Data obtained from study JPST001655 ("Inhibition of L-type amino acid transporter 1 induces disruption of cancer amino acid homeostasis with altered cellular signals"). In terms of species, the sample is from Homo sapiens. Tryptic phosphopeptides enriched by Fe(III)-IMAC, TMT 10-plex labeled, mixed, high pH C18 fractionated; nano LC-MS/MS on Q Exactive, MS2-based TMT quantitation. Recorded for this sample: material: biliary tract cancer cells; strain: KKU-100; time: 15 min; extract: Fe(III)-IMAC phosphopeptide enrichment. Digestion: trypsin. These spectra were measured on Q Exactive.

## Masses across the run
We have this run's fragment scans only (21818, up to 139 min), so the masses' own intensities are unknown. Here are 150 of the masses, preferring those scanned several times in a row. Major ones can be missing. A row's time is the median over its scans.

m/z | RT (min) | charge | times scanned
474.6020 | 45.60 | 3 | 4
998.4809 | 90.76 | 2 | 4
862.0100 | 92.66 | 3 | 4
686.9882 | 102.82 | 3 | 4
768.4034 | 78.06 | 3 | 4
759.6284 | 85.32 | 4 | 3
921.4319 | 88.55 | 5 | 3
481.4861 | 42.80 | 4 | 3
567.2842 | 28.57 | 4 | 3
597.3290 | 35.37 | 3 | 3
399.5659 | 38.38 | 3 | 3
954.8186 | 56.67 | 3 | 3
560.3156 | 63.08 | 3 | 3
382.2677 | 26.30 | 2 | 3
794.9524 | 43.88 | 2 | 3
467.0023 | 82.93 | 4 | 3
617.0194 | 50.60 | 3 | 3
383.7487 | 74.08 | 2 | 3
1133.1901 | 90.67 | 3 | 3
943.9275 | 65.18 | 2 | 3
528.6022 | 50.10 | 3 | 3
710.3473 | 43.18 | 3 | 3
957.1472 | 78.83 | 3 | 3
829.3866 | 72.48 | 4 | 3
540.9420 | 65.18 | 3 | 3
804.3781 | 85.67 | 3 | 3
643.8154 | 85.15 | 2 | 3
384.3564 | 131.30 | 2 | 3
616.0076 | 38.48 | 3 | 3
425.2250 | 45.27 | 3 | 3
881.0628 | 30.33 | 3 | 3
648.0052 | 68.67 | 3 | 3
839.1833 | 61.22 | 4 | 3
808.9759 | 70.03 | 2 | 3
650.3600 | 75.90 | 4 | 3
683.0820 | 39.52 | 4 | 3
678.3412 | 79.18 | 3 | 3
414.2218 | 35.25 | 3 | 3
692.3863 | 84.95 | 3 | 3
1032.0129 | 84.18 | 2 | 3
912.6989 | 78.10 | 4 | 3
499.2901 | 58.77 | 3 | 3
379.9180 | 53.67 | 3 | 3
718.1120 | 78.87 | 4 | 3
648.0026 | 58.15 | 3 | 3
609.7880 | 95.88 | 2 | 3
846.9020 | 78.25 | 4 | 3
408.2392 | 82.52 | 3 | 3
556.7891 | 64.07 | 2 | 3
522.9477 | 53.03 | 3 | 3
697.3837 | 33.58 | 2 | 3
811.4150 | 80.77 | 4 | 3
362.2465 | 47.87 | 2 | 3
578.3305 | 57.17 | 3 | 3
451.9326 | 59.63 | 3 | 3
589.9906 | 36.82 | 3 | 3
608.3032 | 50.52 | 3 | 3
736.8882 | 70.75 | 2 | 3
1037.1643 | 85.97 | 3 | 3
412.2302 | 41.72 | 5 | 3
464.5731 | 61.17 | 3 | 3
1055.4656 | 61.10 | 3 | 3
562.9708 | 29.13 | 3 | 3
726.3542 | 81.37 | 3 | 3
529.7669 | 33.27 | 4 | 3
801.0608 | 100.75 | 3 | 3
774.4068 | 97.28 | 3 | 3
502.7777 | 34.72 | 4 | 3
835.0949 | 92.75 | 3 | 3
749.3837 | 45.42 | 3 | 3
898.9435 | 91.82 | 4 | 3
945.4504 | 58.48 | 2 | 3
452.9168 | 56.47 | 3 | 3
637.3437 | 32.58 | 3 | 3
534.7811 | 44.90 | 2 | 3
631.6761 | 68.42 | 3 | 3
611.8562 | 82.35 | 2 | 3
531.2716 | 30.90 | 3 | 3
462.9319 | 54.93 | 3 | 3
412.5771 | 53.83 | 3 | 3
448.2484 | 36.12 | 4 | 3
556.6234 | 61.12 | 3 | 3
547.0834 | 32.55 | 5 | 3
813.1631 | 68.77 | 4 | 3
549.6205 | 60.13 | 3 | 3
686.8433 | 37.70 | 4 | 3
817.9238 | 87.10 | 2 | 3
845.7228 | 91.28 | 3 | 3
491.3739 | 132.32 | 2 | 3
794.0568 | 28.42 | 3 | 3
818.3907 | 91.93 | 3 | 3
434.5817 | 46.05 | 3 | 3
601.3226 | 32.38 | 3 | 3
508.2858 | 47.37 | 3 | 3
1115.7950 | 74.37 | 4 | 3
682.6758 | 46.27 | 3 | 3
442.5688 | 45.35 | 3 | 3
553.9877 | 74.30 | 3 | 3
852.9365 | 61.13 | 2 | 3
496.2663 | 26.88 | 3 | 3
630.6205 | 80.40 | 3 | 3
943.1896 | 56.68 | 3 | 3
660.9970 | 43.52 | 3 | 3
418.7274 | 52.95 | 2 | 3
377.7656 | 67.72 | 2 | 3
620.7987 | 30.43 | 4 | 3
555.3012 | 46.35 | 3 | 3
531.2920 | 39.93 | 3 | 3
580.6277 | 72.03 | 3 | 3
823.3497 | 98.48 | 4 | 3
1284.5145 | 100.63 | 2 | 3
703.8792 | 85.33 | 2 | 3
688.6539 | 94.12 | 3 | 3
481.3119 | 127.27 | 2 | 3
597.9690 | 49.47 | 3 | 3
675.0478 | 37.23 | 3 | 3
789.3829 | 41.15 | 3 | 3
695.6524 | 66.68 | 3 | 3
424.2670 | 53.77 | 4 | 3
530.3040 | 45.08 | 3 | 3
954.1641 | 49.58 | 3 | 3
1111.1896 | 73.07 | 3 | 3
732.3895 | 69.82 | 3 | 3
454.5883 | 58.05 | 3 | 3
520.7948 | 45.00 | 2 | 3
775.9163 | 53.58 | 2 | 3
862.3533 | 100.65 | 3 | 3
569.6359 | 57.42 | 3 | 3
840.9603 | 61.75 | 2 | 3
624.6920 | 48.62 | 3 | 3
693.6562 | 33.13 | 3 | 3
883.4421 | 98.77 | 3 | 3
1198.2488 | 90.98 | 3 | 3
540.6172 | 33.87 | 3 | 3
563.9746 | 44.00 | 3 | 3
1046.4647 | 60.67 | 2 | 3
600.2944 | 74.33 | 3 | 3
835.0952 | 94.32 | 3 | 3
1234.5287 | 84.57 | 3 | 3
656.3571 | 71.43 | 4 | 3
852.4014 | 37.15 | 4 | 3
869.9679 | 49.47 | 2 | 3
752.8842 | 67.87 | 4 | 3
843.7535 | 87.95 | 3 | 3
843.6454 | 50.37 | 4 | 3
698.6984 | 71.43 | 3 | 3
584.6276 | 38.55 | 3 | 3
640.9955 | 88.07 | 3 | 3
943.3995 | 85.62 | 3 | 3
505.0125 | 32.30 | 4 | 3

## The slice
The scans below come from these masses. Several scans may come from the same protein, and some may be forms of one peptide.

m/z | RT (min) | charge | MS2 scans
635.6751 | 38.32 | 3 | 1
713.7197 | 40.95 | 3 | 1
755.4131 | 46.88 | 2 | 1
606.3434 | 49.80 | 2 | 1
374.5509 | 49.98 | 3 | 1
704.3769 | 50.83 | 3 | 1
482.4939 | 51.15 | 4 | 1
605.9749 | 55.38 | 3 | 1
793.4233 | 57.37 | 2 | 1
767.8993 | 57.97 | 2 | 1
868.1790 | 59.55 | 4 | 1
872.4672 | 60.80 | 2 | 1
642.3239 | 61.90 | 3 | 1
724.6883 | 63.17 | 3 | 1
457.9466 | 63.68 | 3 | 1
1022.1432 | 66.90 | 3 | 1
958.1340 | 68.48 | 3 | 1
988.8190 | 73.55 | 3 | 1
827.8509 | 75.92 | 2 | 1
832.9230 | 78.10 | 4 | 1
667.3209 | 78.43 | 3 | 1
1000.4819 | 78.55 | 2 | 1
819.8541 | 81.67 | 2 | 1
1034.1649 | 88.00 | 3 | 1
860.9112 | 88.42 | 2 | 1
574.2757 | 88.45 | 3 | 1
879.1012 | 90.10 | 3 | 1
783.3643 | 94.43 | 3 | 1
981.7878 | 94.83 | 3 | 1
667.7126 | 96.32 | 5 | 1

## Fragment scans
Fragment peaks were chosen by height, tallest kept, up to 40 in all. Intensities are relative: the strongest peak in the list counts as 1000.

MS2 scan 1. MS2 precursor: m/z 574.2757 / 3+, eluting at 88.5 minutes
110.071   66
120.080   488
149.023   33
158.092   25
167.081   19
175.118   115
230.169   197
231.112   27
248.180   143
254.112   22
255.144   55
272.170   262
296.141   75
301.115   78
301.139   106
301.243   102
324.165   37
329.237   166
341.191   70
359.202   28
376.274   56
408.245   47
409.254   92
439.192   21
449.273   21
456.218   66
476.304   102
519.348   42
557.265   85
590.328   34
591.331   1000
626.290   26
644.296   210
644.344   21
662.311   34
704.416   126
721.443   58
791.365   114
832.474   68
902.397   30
First choice: [TMT6plex]-VFDLQFSTDS[Phospho]PR, 0.90; alternatively [TMT6plex]-VFDLQFST[Phospho]DSPR, 0.05
Peak assignments, assuming the first: imm F = 120.080, y1-NH3 = 158.092, y1 = 175.118, tag ion = 230.169, y2-NH3 = 255.144, y2 = 272.170, a1 = 301.243, b1 = 329.237, y3-H3PO4 = 341.191, y4-H3PO4 = 456.218, b2 = 476.304, y5-H3PO4 = 557.265, b3 = 591.331, y6-H3PO4 = 644.296, b4 = 704.416, y7-H3PO4 = 791.365, b5 = 832.474

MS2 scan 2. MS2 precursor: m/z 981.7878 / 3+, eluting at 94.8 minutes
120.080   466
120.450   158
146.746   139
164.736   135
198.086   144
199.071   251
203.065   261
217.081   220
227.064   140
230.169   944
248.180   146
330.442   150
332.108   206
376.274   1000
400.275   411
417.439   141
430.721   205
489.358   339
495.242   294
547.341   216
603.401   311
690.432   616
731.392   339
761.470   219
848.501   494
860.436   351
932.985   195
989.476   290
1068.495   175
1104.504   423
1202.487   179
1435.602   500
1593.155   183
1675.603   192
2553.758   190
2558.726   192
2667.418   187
First choice: [TMT6plex]-GLFS[Phospho]DEEDSEDLFSSQSASNLK[TMT6plex], 0.99
Peak assignments: imm F = 120.080, internal SE-H2O = 199.071, internal DS = 203.065, internal SE = 217.081, tag ion = 230.169, internal EDS = 332.108, y1 = 376.274, b2 = 400.275, y2 = 489.358, b3 = 547.341, y3 = 603.401, y4 = 690.432, b5-H3PO4 = 731.392, y5 = 761.470, y6 = 848.501, b6-H3PO4 = 860.436, b7-H3PO4 = 989.476, b8-H3PO4 = 1104.504, b8 = 1202.487, b11-H3PO4 = 1435.602

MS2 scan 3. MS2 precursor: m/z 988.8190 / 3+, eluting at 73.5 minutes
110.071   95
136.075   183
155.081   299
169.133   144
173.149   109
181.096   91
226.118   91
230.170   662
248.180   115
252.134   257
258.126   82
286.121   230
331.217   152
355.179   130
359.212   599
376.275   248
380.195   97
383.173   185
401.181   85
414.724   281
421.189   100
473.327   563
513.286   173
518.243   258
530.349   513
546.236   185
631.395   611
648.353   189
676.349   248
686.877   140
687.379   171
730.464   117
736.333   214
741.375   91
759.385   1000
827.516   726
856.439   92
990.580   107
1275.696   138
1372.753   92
First choice: [TMT6plex]-EPGYT[Phospho]PPGAGNQNPPGMYPVTGPK[TMT6plex], 0.99
Peak assignments: imm Y = 136.075, internal PG = 155.081, internal PGA = 226.118, tag ion = 230.170, internal PPG = 252.134, internal PGM = 286.121, a1 = 331.217, b1 = 359.212, y1 = 376.275, internal PPGAG = 380.195, internal PPGM = 383.173, y2 = 473.327, b3 = 513.286, y3 = 530.349, internal PPGMY = 546.236, y4 = 631.395, a4 = 648.353, b4 = 676.349, y11 2+ = 686.877, y11 2+ M+1 = 687.379, y5 = 730.464, b5-H3PO4 = 759.385, y6 = 827.516, b6-H3PO4 = 856.439, y7 = 990.580, y10 = 1275.696, y11 = 1372.753

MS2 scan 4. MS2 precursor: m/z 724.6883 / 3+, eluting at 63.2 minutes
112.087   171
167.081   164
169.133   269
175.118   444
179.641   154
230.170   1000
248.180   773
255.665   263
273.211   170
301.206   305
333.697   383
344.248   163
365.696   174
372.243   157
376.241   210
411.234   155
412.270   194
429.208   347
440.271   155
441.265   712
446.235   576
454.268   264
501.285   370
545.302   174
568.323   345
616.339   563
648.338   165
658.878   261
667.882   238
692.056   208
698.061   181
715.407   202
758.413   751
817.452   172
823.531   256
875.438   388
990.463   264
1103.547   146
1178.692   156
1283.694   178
First choice: [TMT6plex]-RM[Oxidation]QS[Phospho]LQLDC[Carbamidomethyl]VAVPSSR, 0.99
Peak assignments: imm R-NH3 = 112.087, y1 = 175.118, tag ion = 230.170, b4-H3PO4 2+ = 365.696, y4-NH3 = 429.208, y4 = 446.235, y5 = 545.302, y6 = 616.339, y7 = 715.407, y8 = 875.438, y9 = 990.463, y10 = 1103.547

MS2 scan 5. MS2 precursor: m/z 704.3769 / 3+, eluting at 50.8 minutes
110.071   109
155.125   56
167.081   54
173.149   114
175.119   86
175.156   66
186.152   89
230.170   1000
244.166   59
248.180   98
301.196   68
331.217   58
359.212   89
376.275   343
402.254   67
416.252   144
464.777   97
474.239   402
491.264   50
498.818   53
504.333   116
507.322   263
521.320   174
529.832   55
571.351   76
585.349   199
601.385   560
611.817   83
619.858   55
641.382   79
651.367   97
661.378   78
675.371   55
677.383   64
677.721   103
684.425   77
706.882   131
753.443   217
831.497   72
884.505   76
First choice: [TMT6plex]-EDK[TMT6plex]PIQC[Carbamidomethyl]T[Phospho]PQK[TMT6plex], 0.99
Peak assignments: tag ion = 230.170, y3 2+ = 301.196, a1 = 331.217, b1 = 359.212, y1 = 376.275, b3 2+ = 416.252, b4 2+ = 464.777, b2 = 474.239, y2 = 504.333, b5 2+ = 521.320, b6 2+ = 585.349, y3 = 601.385, y4-H3PO4 = 684.425, b8-H3PO4 2+ = 706.882, b3 = 831.497

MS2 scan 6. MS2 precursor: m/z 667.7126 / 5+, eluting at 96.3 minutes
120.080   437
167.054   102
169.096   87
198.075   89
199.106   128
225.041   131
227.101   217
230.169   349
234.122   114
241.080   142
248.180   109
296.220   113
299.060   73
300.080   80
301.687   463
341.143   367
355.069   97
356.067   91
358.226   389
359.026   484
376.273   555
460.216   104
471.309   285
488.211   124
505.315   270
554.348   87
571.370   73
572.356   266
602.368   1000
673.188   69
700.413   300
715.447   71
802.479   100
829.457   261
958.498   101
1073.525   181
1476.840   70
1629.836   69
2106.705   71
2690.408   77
First choice: [TMT6plex]-QITQEEDDS[Phospho]DEEVAPENFFSLPEK[TMT6plex], 0.95
Peak assignments: imm F = 120.080, internal AP = 169.096, internal PE-CO = 199.106, internal PE = 227.101, tag ion = 230.169, y3 2+ = 301.687, internal PEN = 341.143, b1 = 358.226, y1 = 376.273, b2 = 471.309, internal PENF = 488.211, y2 = 505.315, b3-H2O = 554.348, b3 = 572.356, y3 = 602.368, b4 = 700.413, y4 = 715.447, y5 = 802.479, b5 = 829.457, b6 = 958.498, b7 = 1073.525

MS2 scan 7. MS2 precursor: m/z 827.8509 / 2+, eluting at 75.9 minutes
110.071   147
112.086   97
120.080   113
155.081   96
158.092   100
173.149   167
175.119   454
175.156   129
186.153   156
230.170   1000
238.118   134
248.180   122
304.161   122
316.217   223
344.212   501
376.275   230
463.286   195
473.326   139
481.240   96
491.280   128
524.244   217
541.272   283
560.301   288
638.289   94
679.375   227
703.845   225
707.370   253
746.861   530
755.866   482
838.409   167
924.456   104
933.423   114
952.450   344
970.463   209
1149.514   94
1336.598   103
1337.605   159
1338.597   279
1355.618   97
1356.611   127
First choice: [TMT6plex]-NFS[Phospho]FMNPGM[Oxidation]ER, 0.95
Peak assignments: imm R-NH3 = 112.086, imm F = 120.080, y1-NH3 = 158.092, y1 = 175.119, tag ion = 230.170, y2 = 304.161, a1 = 316.217, b1 = 344.212, a2 = 463.286, b2 = 491.280, y5-CH4SO = 541.272, b3-H3PO4 = 560.301, b4-H3PO4 = 707.370, b5-H3PO4 = 838.409, y8-CH4SO = 933.423, b6-H3PO4 = 952.450

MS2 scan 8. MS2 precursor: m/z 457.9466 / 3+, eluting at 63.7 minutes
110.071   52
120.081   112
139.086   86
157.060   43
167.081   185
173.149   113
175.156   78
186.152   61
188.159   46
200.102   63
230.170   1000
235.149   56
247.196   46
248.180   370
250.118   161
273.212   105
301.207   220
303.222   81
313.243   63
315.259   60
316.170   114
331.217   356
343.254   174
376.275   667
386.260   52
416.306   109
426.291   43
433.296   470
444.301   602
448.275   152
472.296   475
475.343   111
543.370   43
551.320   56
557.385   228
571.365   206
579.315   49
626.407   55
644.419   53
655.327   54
First choice: unknown

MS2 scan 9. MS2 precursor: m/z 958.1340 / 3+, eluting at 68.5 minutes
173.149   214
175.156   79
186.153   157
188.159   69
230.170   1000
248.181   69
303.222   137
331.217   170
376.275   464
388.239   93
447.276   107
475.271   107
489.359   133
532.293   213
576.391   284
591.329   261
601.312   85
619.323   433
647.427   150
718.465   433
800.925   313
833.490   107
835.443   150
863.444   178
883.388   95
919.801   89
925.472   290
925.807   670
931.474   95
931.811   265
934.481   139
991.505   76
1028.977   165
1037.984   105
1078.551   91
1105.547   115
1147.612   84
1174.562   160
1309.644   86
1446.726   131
First choice: [TMT6plex]-TGSGSPFAGNS[Phospho]PAREGEQDAASLK[TMT6plex], 0.99
Peak assignments: tag ion = 230.170, a1 = 303.222, b1 = 331.217, y1 = 376.275, b2 = 388.239, a3 = 447.276, b3 = 475.271, y2 = 489.359, b4 = 532.293, y3 = 576.391, a5 = 591.329, b5-H2O = 601.312, b5 = 619.323, y4 = 647.427, y5 = 718.465, y13 2+ = 800.925, y6 = 833.490, y14-H3PO4 2+ = 835.443, b7 = 863.444, b16-NH3 2+ = 883.388, precursor-H3PO4 3+ = 925.472, precursor-H3PO4 3+ M+1 = 925.807, b8 = 934.481, b9 = 991.505, b19-H3PO4 2+ = 1028.977, y19-H3PO4 2+ = 1078.551, b10 = 1105.547, y9 = 1147.612, b11-H3PO4 = 1174.562

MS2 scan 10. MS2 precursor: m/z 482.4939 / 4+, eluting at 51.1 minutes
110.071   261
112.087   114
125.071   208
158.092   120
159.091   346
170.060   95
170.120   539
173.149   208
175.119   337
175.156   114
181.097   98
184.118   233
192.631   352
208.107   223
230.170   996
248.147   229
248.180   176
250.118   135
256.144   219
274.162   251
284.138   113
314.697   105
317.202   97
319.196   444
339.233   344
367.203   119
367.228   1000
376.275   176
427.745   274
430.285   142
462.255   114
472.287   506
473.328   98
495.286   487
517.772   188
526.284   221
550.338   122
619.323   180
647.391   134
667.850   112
First choice: [TMT6plex]-HQPWQS[Phospho]PERPLSR, 0.99
Peak assignments: imm H = 110.071, imm R-NH3 = 112.087, y1-NH3 = 158.092, imm W = 159.091, y1 = 175.119, b1 2+ = 184.118, tag ion = 230.170, b2 2+ = 248.147, internal PW-CO = 256.144, internal PW = 284.138, y5 2+ = 314.697, a1 = 339.233, b1 = 367.228, y7 2+ = 427.745, y8-H3PO4 2+ = 462.255, y4 = 472.287, b2 = 495.286, y9-H3PO4 2+ = 526.284, y10-H3PO4 2+ = 619.323, y11-H3PO4 2+ = 667.850

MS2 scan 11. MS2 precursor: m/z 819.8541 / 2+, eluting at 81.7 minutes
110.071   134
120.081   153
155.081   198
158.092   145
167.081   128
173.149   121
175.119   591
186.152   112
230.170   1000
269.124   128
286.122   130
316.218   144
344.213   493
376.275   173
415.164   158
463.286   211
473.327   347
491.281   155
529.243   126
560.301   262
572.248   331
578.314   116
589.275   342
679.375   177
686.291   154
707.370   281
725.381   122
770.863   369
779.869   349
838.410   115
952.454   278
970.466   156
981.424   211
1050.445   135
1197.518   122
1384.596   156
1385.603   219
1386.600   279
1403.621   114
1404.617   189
Against scan 7, the neutral mass is about 15.99 Da lighter. Shared peaks include scan 7's b1, b2 and y1.
First choice: [TMT6plex]-NFS[Phospho]FMNPGMER, 0.99
Peak assignments: imm F = 120.081, internal PG = 155.081, y1-NH3 = 158.092, y1 = 175.119, tag ion = 230.170, internal NPG = 269.124, internal PGM = 286.122, a1 = 316.218, b1 = 344.213, internal PGME = 415.164, a2 = 463.286, b2 = 491.281, b3-H3PO4 = 560.301, y5-NH3 = 572.248, y5 = 589.275, y6-NH3 = 686.291, b4-H3PO4 = 707.370, precursor-H3PO4 2+ = 770.863, b5-H3PO4 = 838.410, b6-H3PO4 = 952.454, y8 = 981.424, y10-H3PO4 = 1197.518

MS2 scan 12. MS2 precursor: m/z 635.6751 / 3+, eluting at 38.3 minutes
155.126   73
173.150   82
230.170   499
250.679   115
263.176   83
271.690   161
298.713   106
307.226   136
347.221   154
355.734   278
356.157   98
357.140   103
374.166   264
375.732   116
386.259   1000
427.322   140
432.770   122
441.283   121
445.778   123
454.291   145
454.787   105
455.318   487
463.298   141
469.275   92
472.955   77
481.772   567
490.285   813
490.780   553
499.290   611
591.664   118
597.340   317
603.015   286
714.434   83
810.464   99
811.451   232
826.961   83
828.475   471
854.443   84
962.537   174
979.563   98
First choice: unknown

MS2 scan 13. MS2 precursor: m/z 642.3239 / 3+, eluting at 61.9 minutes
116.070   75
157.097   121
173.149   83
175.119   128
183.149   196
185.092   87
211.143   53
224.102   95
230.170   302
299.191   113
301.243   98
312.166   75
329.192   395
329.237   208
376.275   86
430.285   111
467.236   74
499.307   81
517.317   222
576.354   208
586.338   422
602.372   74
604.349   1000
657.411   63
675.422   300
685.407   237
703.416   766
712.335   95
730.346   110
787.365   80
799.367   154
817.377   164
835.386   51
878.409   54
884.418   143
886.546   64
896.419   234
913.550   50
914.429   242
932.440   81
First choice: [TMT6plex]-VTSSVPLPSGSTSS[Phospho]PGR, 0.65; alternatively [TMT6plex]-VTSSVPLPSGS[Phospho]TSSPGR, 0.10; alternatively [TMT6plex]-VTSSVPLPSGSTS[Phospho]SPGR, 0.10; alternatively [TMT6plex]-VTSSVPLPSGST[Phospho]SSPGR, 0.10
Peak assignments, assuming the first: internal PS-CO = 157.097, y1 = 175.119, internal PL-CO = 183.149, internal PS = 185.092, internal PL = 211.143, tag ion = 230.170, a1 = 301.243, y3-NH3 = 312.166, y3 = 329.192, b1 = 329.237, b2 = 430.285, b3-H2O = 499.307, b3 = 517.317, a4 = 576.354, b4-H2O = 586.338, b4 = 604.349, a5 = 675.422, b5-H2O = 685.407, b5 = 703.416, y8-H3PO4 = 730.346, y9-H3PO4 = 817.377, b7 = 913.550, y10-H3PO4 = 914.429

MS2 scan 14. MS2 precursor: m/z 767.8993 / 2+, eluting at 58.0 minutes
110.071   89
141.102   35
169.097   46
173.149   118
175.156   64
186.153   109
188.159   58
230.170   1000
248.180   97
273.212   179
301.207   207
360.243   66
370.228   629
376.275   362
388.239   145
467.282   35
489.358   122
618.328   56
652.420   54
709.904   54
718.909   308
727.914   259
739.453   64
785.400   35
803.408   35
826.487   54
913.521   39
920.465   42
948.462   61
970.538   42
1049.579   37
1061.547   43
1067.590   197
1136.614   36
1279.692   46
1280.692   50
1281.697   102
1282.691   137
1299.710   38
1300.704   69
First choice: [TMT6plex]-AS[Phospho]PGSSSYLK[TMT6plex], 0.98
Peak assignments: tag ion = 230.170, a1 = 273.212, b1 = 301.207, b2-H3PO4 = 370.228, y1 = 376.275, b3-H3PO4 = 467.282, y2 = 489.358, y3 = 652.420, precursor-H3PO4 2+ = 718.909, y4 = 739.453, b7-H3PO4 = 785.400, y5 = 826.487, y6 = 913.521, b8-H3PO4 = 948.462, y7 = 970.538, y8-H2O = 1049.579, b9-H3PO4 = 1061.547, y8 = 1067.590, y9-H3PO4 = 1136.614

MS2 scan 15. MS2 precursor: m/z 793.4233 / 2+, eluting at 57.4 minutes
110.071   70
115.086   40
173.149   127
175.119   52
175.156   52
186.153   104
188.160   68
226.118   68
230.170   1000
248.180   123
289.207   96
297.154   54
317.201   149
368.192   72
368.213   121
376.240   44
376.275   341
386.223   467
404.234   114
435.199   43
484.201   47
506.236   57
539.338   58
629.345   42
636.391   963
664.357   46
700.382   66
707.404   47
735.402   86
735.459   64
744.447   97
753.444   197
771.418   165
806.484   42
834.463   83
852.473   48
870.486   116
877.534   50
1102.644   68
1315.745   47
First choice: [TMT6plex]-SS[Phospho]PQAAVPYK[TMT6plex], 0.99
Peak assignments: internal PQ = 226.118, tag ion = 230.170, a1 = 289.207, internal PQA = 297.154, b1 = 317.201, internal PQAA = 368.192, y1 = 376.275, b2-H3PO4 = 386.223, b2 = 484.201, y2 = 539.338, y3 = 636.391, y4 = 735.459, b7-H3PO4 = 852.473, y6 = 877.534, y8 = 1102.644

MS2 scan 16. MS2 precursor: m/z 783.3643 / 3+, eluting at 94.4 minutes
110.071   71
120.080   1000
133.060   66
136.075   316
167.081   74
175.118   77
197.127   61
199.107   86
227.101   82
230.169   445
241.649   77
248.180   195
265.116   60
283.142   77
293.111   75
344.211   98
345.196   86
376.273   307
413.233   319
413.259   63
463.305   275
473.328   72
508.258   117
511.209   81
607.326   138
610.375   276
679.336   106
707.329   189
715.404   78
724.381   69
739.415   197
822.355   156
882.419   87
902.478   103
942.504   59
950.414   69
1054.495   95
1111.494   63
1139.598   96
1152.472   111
First choice: [TMT6plex]-NS[Phospho]PVDQSDFFYEFSK[TMT6plex], 0.99
Peak assignments: imm F = 120.080, imm Y = 136.075, internal PV = 197.127, tag ion = 230.169, internal YE-CO = 265.116, internal YE = 293.111, b1 = 344.211, y1 = 376.273, b2-H3PO4 = 413.233, y2 = 463.305, b2 = 511.209, y3 = 610.375, a4 = 679.336, b4 = 707.329, b5-H3PO4 = 724.381, y4 = 739.415, b5 = 822.355, y5 = 902.478, b6 = 950.414, b8-H3PO4 = 1054.495, b8 = 1152.472

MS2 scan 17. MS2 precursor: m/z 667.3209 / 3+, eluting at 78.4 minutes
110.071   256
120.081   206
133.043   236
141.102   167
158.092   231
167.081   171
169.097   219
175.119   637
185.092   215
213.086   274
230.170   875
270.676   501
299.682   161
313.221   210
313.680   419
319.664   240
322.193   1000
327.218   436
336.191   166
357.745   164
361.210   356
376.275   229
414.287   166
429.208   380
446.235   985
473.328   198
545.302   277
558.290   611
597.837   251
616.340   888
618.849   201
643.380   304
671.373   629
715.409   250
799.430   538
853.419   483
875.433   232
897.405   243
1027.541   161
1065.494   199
Relative to scan 4, the neutral mass is about 172.10 Da lighter. Shared peaks include scan 4's y1, y4, y5, y6, y7 and y8.
First choice: [TMT6plex]-MQS[Phospho]LQLDC[Carbamidomethyl]VAVPSSR, 0.99
Peak assignments: imm C(cam) = 133.043, y1-NH3 = 158.092, internal PS-H2O = 167.081, y1 = 175.119, internal PS = 185.092, tag ion = 230.170, b1 = 361.210, y4-NH3 = 429.208, y4 = 446.235, y5 = 545.302, b3-H3PO4 = 558.290, y6 = 616.340, b4-H3PO4 = 671.373, y7 = 715.409, b5-H3PO4 = 799.430, y8 = 875.433, b5 = 897.405, b7-H3PO4 = 1027.541

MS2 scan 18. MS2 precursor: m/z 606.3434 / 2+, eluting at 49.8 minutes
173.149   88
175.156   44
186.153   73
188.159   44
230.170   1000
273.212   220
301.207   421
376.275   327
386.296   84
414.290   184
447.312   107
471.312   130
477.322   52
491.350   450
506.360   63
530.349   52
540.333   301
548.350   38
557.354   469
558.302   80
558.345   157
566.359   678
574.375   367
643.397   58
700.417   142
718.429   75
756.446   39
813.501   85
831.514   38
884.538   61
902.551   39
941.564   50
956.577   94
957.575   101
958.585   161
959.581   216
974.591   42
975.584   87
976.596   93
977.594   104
First choice: [TMT6plex]-ALGS[Phospho]PTK[TMT6plex], 0.99
Peak assignments: tag ion = 230.170, a1 = 273.212, b1 = 301.207, y1 = 376.275, a2 = 386.296, b2 = 414.290, b3 = 471.312, y2 = 477.322, b4-H3PO4 = 540.333, precursor-H3PO4 2+ = 557.354, y3 = 574.375, y4-H3PO4 = 643.397, y5-H3PO4 = 700.417, y6-H3PO4 = 813.501

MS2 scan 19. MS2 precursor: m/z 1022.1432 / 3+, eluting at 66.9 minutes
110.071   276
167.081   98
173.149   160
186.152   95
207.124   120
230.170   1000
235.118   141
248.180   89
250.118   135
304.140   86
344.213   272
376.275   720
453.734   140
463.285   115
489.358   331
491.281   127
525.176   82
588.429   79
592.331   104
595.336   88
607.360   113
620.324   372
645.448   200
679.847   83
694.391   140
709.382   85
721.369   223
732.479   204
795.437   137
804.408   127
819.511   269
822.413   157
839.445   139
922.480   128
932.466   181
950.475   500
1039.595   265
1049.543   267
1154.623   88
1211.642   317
First choice: [TMT6plex]-NFETTQVC[Carbamidomethyl]NES[Phospho]PHGDGYSSGVIK[TMT6plex], 0.99
Peak assignments: imm H = 110.071, internal PH-CO = 207.124, tag ion = 230.170, internal PH = 235.118, b1 = 344.213, y1 = 376.275, a2 = 463.285, y2 = 489.358, b2 = 491.281, y3 = 588.429, a3 = 592.331, b3 = 620.324, y4 = 645.448, b4 = 721.369, y5 = 732.479, b5-H2O = 804.408, y6 = 819.511, b5 = 822.413, a6 = 922.480, b6-H2O = 932.466, b6 = 950.475, y8 = 1039.595, b7 = 1049.543, y9 = 1154.623, y10 = 1211.642

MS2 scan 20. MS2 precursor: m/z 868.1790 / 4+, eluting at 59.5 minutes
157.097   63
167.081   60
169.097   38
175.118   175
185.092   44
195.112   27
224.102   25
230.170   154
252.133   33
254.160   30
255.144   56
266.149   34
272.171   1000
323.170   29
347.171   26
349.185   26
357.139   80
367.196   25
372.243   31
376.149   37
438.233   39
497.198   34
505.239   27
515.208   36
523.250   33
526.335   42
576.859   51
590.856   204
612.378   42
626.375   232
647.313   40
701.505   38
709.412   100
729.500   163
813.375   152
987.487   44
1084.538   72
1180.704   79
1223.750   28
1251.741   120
First choice: [TMT6plex]-AAK[TMT6plex]PGPAEAPS[Phospho]PTASPSGDASPPATAPYDPR, 0.65; alternatively [TMT6plex]-AAK[TMT6plex]PGPAEAPSPTASPSGDAS[Phospho]PPATAPYDPR, 0.10; alternatively [TMT6plex]-AAK[TMT6plex]PGPAEAPSPTAS[Phospho]PSGDASPPATAPYDPR, 0.10
Peak assignments, assuming the first: internal SP-CO = 157.097, internal SP-H2O = 167.081, internal PA = 169.097, y1 = 175.118, internal SP = 185.092, internal PP = 195.112, tag ion = 230.170, internal PGP = 252.133, y2-H2O = 254.160, y2-NH3 = 255.144, internal PPA = 266.149, y2 = 272.171, internal PGPA = 323.170, internal PSGD = 357.139, internal PPAT = 367.196, b2 = 372.243, internal PYD = 376.149, internal PPATA = 438.233, internal PSGDAS = 515.208, internal PGPAEA = 523.250, b7 2+ = 526.335, b8 2+ = 590.856, b9 2+ = 626.375, y5 = 647.313, a3 = 701.505, b11-H3PO4 2+ = 709.412, b3 = 729.500, y9 = 987.487, y10 = 1084.538, b8 = 1180.704, a9 = 1223.750, b9 = 1251.741

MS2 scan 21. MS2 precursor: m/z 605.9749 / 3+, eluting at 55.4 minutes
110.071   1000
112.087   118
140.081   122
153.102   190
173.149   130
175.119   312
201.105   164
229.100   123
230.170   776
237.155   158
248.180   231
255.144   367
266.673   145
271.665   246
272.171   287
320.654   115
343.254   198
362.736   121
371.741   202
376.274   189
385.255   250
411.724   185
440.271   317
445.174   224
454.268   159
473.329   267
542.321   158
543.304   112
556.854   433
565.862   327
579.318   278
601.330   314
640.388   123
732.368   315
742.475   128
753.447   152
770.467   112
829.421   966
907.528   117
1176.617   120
First choice: [TMT6plex]-SRS[Phospho]PLHPMSEIPR, 0.95
Peak assignments: imm H = 110.071, imm R-NH3 = 112.087, y1 = 175.119, internal PM-CO = 201.105, internal PM = 229.100, tag ion = 230.170, b2 2+ = 237.155, y2-NH3 = 255.144, b3-H3PO4 2+ = 271.665, y2 = 272.171, b3 2+ = 320.654, y3 = 385.255, internal PMSE = 445.174, b3-H3PO4 = 542.321, y5 = 601.330, y6 = 732.368, y7 = 829.421, y10 = 1176.617

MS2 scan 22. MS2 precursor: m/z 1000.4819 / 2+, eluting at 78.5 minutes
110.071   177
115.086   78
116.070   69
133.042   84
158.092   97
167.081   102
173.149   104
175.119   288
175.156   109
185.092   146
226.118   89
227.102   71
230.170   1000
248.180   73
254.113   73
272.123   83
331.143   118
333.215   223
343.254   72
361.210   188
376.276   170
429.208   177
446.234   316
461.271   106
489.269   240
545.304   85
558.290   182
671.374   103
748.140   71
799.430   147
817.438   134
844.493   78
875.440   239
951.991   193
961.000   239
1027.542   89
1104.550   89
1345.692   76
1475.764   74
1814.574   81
The same neutral mass as scan 17, at another charge and at about the same time. The peaks in common include scan 17's b1, y1, y4, y5 and y8.
First choice: [TMT6plex]-MQS[Phospho]LQLDC[Carbamidomethyl]VAVPSSR, 0.99
Peak assignments: imm C(cam) = 133.042, y1-NH3 = 158.092, internal PS-H2O = 167.081, y1 = 175.119, internal PS = 185.092, tag ion = 230.170, internal PSS-H2O = 254.113, internal PSS = 272.123, internal C[Carbamidomethyl]VA = 331.143, a1 = 333.215, b1 = 361.210, y4-NH3 = 429.208, y4 = 446.234, a2 = 461.271, b2 = 489.269, y5 = 545.304, b3-H3PO4 = 558.290, b4-H3PO4 = 671.374, b5-H3PO4 = 799.430, y8 = 875.440, b7-H3PO4 = 1027.542

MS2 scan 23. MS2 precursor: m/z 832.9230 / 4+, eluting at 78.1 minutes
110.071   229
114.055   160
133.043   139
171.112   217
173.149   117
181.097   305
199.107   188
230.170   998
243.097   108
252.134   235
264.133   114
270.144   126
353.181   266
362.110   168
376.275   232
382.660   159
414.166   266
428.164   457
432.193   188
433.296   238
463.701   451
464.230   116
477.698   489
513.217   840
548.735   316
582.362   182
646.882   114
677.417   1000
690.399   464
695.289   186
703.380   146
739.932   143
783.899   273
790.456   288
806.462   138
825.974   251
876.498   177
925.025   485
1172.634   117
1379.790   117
First choice: [Acetyl]-AEPPS[Phospho]PVHC[Carbamidomethyl]VAAAAPTATVSEK[TMT6plex]EPFGK[TMT6plex], 0.99
Peak assignments: imm H = 110.071, b1 = 114.055, imm C(cam) = 133.043, tag ion = 230.170, b2 = 243.097, internal APT-H2O = 252.134, internal APT = 270.144, internal PPS[Phospho] = 362.110, y1 = 376.275, y2 = 433.296, y6 2+ = 582.362, y7 2+ = 646.882, y4 = 677.417, y8 2+ = 690.399, internal PPS[Phospho]PVH = 695.289, internal SEK[TMT6plex]E = 703.380, y9 2+ = 739.932, y10 2+ = 790.456, y5 = 806.462, y11 2+ = 825.974, y12 2+ = 876.498, y13 2+ = 925.025, y8 = 1379.790

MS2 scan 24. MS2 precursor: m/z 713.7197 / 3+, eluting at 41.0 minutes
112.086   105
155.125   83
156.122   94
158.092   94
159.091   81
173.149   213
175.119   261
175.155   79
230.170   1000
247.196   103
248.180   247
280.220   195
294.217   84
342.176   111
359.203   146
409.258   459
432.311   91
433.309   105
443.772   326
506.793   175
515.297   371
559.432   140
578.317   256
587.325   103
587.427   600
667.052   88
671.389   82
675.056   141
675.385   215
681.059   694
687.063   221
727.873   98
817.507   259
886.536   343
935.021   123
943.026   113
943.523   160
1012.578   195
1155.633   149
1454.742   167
First choice: [TMT6plex]-K[TMT6plex]PSDGS[Phospho]PDTK[TMT6plex]PSR, 0.99
Peak assignments: imm R-NH3 = 112.086, y1-NH3 = 158.092, y1 = 175.119, tag ion = 230.170, b1 2+ = 294.217, y3-NH3 = 342.176, y3 = 359.203, y5 2+ = 409.258, b4 2+ = 443.772, b6-H3PO4 2+ = 506.793, y7 2+ = 515.297, a1 = 559.432, y9-H3PO4 2+ = 578.317, b1 = 587.427, internal PDTK[TMT6plex] = 671.389, precursor-H3PO4 3+ = 681.059, y12-H3PO4 2+ = 727.873, y5 = 817.507, b4 = 886.536, b6-H3PO4 = 1012.578, y9-H3PO4 = 1155.633, y12-H3PO4 = 1454.742

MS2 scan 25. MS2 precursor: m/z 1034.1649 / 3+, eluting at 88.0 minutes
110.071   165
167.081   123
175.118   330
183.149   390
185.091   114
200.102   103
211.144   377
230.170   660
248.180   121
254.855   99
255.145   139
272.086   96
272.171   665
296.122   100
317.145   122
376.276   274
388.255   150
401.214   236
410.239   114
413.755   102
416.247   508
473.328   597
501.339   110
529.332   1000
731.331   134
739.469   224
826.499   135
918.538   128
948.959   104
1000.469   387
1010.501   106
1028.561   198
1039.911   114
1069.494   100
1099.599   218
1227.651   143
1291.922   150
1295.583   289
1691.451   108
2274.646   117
First choice: [TMT6plex]-WIPLSSDAQAPLAQPES[Phospho]PTASAGDEPR, 0.99
Peak assignments: y1 = 175.118, internal IP-CO = 183.149, internal AQ = 200.102, internal IP = 211.144, tag ion = 230.170, y2-NH3 = 255.145, y2 = 272.171, a1 = 388.255, y3 = 401.214, internal QAPL = 410.239, b1 = 416.247, a2 = 501.339, b2 = 529.332, y7 = 731.331, b4 = 739.469, b5 = 826.499, y10 = 1000.469, b7 = 1028.561, y11-H3PO4 = 1069.494, b8 = 1099.599, b9 = 1227.651, y13-H3PO4 = 1295.583

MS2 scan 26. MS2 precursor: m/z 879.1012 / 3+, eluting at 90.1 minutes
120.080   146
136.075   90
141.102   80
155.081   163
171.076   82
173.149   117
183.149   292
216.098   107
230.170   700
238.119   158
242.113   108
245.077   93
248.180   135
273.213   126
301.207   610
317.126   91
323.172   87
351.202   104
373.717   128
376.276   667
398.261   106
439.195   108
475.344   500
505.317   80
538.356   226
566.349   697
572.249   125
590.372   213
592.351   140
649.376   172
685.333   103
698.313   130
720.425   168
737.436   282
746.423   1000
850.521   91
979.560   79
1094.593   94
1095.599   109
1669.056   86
First choice: [TMT6plex]-APPAPGPAS[Phospho]GGSGEVDELFDVK[TMT6plex], 0.70; alternatively [TMT6plex]-APPAPGPASGGS[Phospho]GEVDELFDVK[TMT6plex], 0.20
Peak assignments, assuming the first: imm F = 120.080, internal PG = 155.081, tag ion = 230.170, internal DE = 245.077, a1 = 273.213, b1 = 301.207, internal PAPG = 323.172, y1 = 376.276, b2 = 398.261, y2 = 475.344, a4 = 538.356, b4 = 566.349, y3 = 590.372, b6 = 720.425, y4 = 737.436, y5 = 850.521, y6 = 979.560, y7 = 1094.593, y7 M+1 = 1095.599

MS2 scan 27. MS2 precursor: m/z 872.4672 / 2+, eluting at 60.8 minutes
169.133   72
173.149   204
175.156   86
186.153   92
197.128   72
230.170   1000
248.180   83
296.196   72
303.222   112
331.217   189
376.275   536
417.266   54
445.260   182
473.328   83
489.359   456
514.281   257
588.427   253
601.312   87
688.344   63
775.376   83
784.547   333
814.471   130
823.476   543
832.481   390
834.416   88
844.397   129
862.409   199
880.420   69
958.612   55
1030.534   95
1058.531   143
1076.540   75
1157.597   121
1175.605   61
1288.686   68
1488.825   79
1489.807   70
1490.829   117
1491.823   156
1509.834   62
First choice: [TMT6plex]-TNS[Phospho]SSSSPVVLK[TMT6plex], 0.75; alternatively [TMT6plex]-TNSS[Phospho]SSSPVVLK[TMT6plex], 0.10; alternatively [TMT6plex]-TNSSS[Phospho]SSPVVLK[TMT6plex], 0.10
Peak assignments, assuming the first: internal PV-CO = 169.133, internal PV = 197.128, tag ion = 230.170, internal PVV = 296.196, a1 = 303.222, b1 = 331.217, y1 = 376.275, a2 = 417.266, b2 = 445.260, y2 = 489.359, b3-H3PO4 = 514.281, y3 = 588.427, b4-H3PO4 = 601.312, b5-H3PO4 = 688.344, b6-H3PO4 = 775.376, y5 = 784.547, precursor-H3PO4 2+ = 823.476, b7-H3PO4 = 862.409, y7 = 958.612, b9-H3PO4 = 1058.531, b10-H3PO4 = 1157.597

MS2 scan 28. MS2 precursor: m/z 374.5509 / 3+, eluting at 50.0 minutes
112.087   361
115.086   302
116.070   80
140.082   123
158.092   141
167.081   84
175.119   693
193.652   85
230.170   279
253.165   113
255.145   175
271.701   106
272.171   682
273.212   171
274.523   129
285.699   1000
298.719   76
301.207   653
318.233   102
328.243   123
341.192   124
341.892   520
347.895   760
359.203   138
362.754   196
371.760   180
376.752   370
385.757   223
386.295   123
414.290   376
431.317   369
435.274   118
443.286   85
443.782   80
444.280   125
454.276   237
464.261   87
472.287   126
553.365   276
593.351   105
First choice: [TMT6plex]-AIRIS[Phospho]PR, 0.99
Peak assignments: imm R-NH3 = 112.087, y1-NH3 = 158.092, y1 = 175.119, tag ion = 230.170, y2-NH3 = 255.145, y2 = 272.171, a1 = 273.212, b3 2+ = 285.699, b1 = 301.207, y3-H3PO4 = 341.192, precursor-H3PO4 3+ = 341.892, b5-H3PO4 2+ = 376.752, a2 = 386.295, b2 = 414.290, y4-H3PO4 = 454.276, b3-NH3 = 553.365

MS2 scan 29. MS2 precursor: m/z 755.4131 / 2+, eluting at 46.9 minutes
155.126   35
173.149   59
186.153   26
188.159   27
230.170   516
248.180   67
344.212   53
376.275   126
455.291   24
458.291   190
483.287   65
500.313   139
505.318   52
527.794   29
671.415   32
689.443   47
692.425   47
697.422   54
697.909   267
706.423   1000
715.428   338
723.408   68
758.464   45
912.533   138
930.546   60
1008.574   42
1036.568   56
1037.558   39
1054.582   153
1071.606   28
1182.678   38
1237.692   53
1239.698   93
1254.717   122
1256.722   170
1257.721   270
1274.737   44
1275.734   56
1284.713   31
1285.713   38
First choice: [TMT6plex]-NRPGS[Phospho]ALEK[TMT6plex], 0.99
Peak assignments: tag ion = 230.170, b1 = 344.212, y1 = 376.275, b2-NH3 = 483.287, b2 = 500.313, y2 = 505.318, y4 = 689.443, precursor-H3PO4 2+ = 706.423, b5-H3PO4 = 723.408, y5-H3PO4 = 758.464, y7-H3PO4 = 912.533, b8-H3PO4 = 1036.568

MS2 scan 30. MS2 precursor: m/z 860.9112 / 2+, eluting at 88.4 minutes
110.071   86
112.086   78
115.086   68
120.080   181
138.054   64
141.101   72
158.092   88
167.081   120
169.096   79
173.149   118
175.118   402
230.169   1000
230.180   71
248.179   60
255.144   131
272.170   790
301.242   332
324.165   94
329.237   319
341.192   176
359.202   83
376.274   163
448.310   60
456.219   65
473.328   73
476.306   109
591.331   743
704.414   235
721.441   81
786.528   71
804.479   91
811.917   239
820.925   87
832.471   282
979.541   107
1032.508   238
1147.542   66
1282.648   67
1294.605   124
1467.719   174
Same neutral mass as scan 1, at another charge and at about the same time. The peaks in common include scan 1's b1, b2, b3, b4, b5, y1 and y2.
First choice: [TMT6plex]-VFDLQFSTDS[Phospho]PR, 0.98
Peak assignments: imm R-NH3 = 112.086, imm F = 120.080, y1-NH3 = 158.092, y1 = 175.118, tag ion = 230.169, y2-NH3 = 255.144, y2 = 272.170, a1 = 301.242, b1 = 329.237, y3-H3PO4 = 341.192, a2 = 448.310, y4-H3PO4 = 456.219, b2 = 476.306, b3 = 591.331, b4 = 704.414, a5 = 804.479, precursor-H3PO4 2+ = 811.917, b5 = 832.471, b6 = 979.541, y9-H3PO4 = 1032.508, y10-H3PO4 = 1147.542, b9 = 1282.648, y11-H3PO4 = 1294.605

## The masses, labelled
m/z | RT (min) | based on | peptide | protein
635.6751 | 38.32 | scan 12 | unlabelled | -
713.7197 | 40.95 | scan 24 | [TMT6plex]-K[TMT6plex]PSDGS[Phospho]PDTK[TMT6plex]PSR | PRCC
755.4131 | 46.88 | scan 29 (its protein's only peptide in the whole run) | [TMT6plex]-NRPGS[Phospho]ALEK[TMT6plex] | UQCRC1 (rests on one peptide)
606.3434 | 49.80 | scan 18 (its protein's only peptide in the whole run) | [TMT6plex]-ALGS[Phospho]PTK[TMT6plex] | NANS (rests on one peptide)
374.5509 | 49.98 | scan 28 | [TMT6plex]-AIRIS[Phospho]PR | KIAA0232
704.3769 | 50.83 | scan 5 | [TMT6plex]-EDK[TMT6plex]PIQC[Carbamidomethyl]T[Phospho]PQK[TMT6plex] | TUT7
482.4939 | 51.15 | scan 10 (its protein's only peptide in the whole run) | [TMT6plex]-HQPWQS[Phospho]PERPLSR | ELAC2 (rests on one peptide)
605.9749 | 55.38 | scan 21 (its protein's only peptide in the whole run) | [TMT6plex]-SRS[Phospho]PLHPMSEIPR | RLIM (rests on one peptide)
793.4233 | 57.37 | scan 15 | [TMT6plex]-SS[Phospho]PQAAVPYK[TMT6plex] | ADNP
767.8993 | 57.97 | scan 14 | [TMT6plex]-AS[Phospho]PGSSSYLK[TMT6plex] | BLTP1
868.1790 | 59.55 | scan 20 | [TMT6plex]-AAK[TMT6plex]PGPAEAPS[Phospho]PTASPSGDASPPATAPYDPR (site uncertain) | ZC3H4
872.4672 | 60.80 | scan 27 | [TMT6plex]-TNS[Phospho]SSSSPVVLK[TMT6plex] (site uncertain) | EMSY
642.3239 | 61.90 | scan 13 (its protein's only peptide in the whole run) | [TMT6plex]-VTSSVPLPSGSTSS[Phospho]PGR (site uncertain) | SNX17 (rests on one peptide)
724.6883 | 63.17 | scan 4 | [TMT6plex]-RM[Oxidation]QS[Phospho]LQLDC[Carbamidomethyl]VAVPSSR | RIPK1
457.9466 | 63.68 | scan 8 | unlabelled | -
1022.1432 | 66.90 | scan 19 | [TMT6plex]-NFETTQVC[Carbamidomethyl]NES[Phospho]PHGDGYSSGVIK[TMT6plex] | KIAA0232
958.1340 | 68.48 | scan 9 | [TMT6plex]-TGSGSPFAGNS[Phospho]PAREGEQDAASLK[TMT6plex] | ZC3H4
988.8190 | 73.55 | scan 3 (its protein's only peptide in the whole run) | [TMT6plex]-EPGYT[Phospho]PPGAGNQNPPGMYPVTGPK[TMT6plex] | LPP (rests on one peptide)
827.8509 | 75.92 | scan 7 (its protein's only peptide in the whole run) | [TMT6plex]-NFS[Phospho]FMNPGM[Oxidation]ER | PRKCQ (rests on one peptide)
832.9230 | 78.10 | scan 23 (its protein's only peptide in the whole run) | [Acetyl]-AEPPS[Phospho]PVHC[Carbamidomethyl]VAAAAPTATVSEK[TMT6plex]EPFGK[TMT6plex] | RSBN1L (rests on one peptide)
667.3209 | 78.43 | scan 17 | [TMT6plex]-MQS[Phospho]LQLDC[Carbamidomethyl]VAVPSSR | RIPK1
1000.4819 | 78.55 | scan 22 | [TMT6plex]-MQS[Phospho]LQLDC[Carbamidomethyl]VAVPSSR | RIPK1
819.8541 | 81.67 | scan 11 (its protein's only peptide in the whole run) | [TMT6plex]-NFS[Phospho]FMNPGMER | PRKCQ (rests on one peptide)
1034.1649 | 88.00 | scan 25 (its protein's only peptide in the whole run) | [TMT6plex]-WIPLSSDAQAPLAQPES[Phospho]PTASAGDEPR | OTUD7B (rests on one peptide)
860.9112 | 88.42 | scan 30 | [TMT6plex]-VFDLQFSTDS[Phospho]PR | NCAPH
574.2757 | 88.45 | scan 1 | [TMT6plex]-VFDLQFSTDS[Phospho]PR (site uncertain) | NCAPH
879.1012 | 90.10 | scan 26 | [TMT6plex]-APPAPGPAS[Phospho]GGSGEVDELFDVK[TMT6plex] (site uncertain) | COPE
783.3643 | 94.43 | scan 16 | [TMT6plex]-NS[Phospho]PVDQSDFFYEFSK[TMT6plex] | TUT7
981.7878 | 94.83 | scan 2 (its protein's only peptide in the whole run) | [TMT6plex]-GLFS[Phospho]DEEDSEDLFSSQSASNLK[TMT6plex] | WASHC2C (rests on one peptide)
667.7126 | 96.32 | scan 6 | [TMT6plex]-QITQEEDDS[Phospho]DEEVAPENFFSLPEK[TMT6plex] | PRCC

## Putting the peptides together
- Scans 4, 17 and 22: 2 peptides of Receptor-interacting serine/threonine-protein kinase 1 (RIPK1, Q13546). These scans cover residues 317-332 of its 671 residues.
- Scans 5 and 16: 2 peptides of Terminal uridylyltransferase 7 (TUT7, Q5VYS8). These scans cover residues 938-952 and 1407-1417 of its 1495 residues.
- Scans 6 and 24: 2 peptides of Proline-rich protein PRCC (PRCC, Q92733). These scans cover residues 207-219 and 259-282 of its 491 residues.
- Scans 9 and 20: 2 peptides of Zinc finger CCCH domain-containing protein 4 (ZC3H4, Q9UPT8). These scans cover residues 1094-1124 and 1265-1288 of its 1303 residues.
- Scans 19 and 28: 2 peptides of Uncharacterized protein KIAA0232 (KIAA0232, Q92628). These scans cover residues 804-826 and 1099-1105 of its 1395 residues.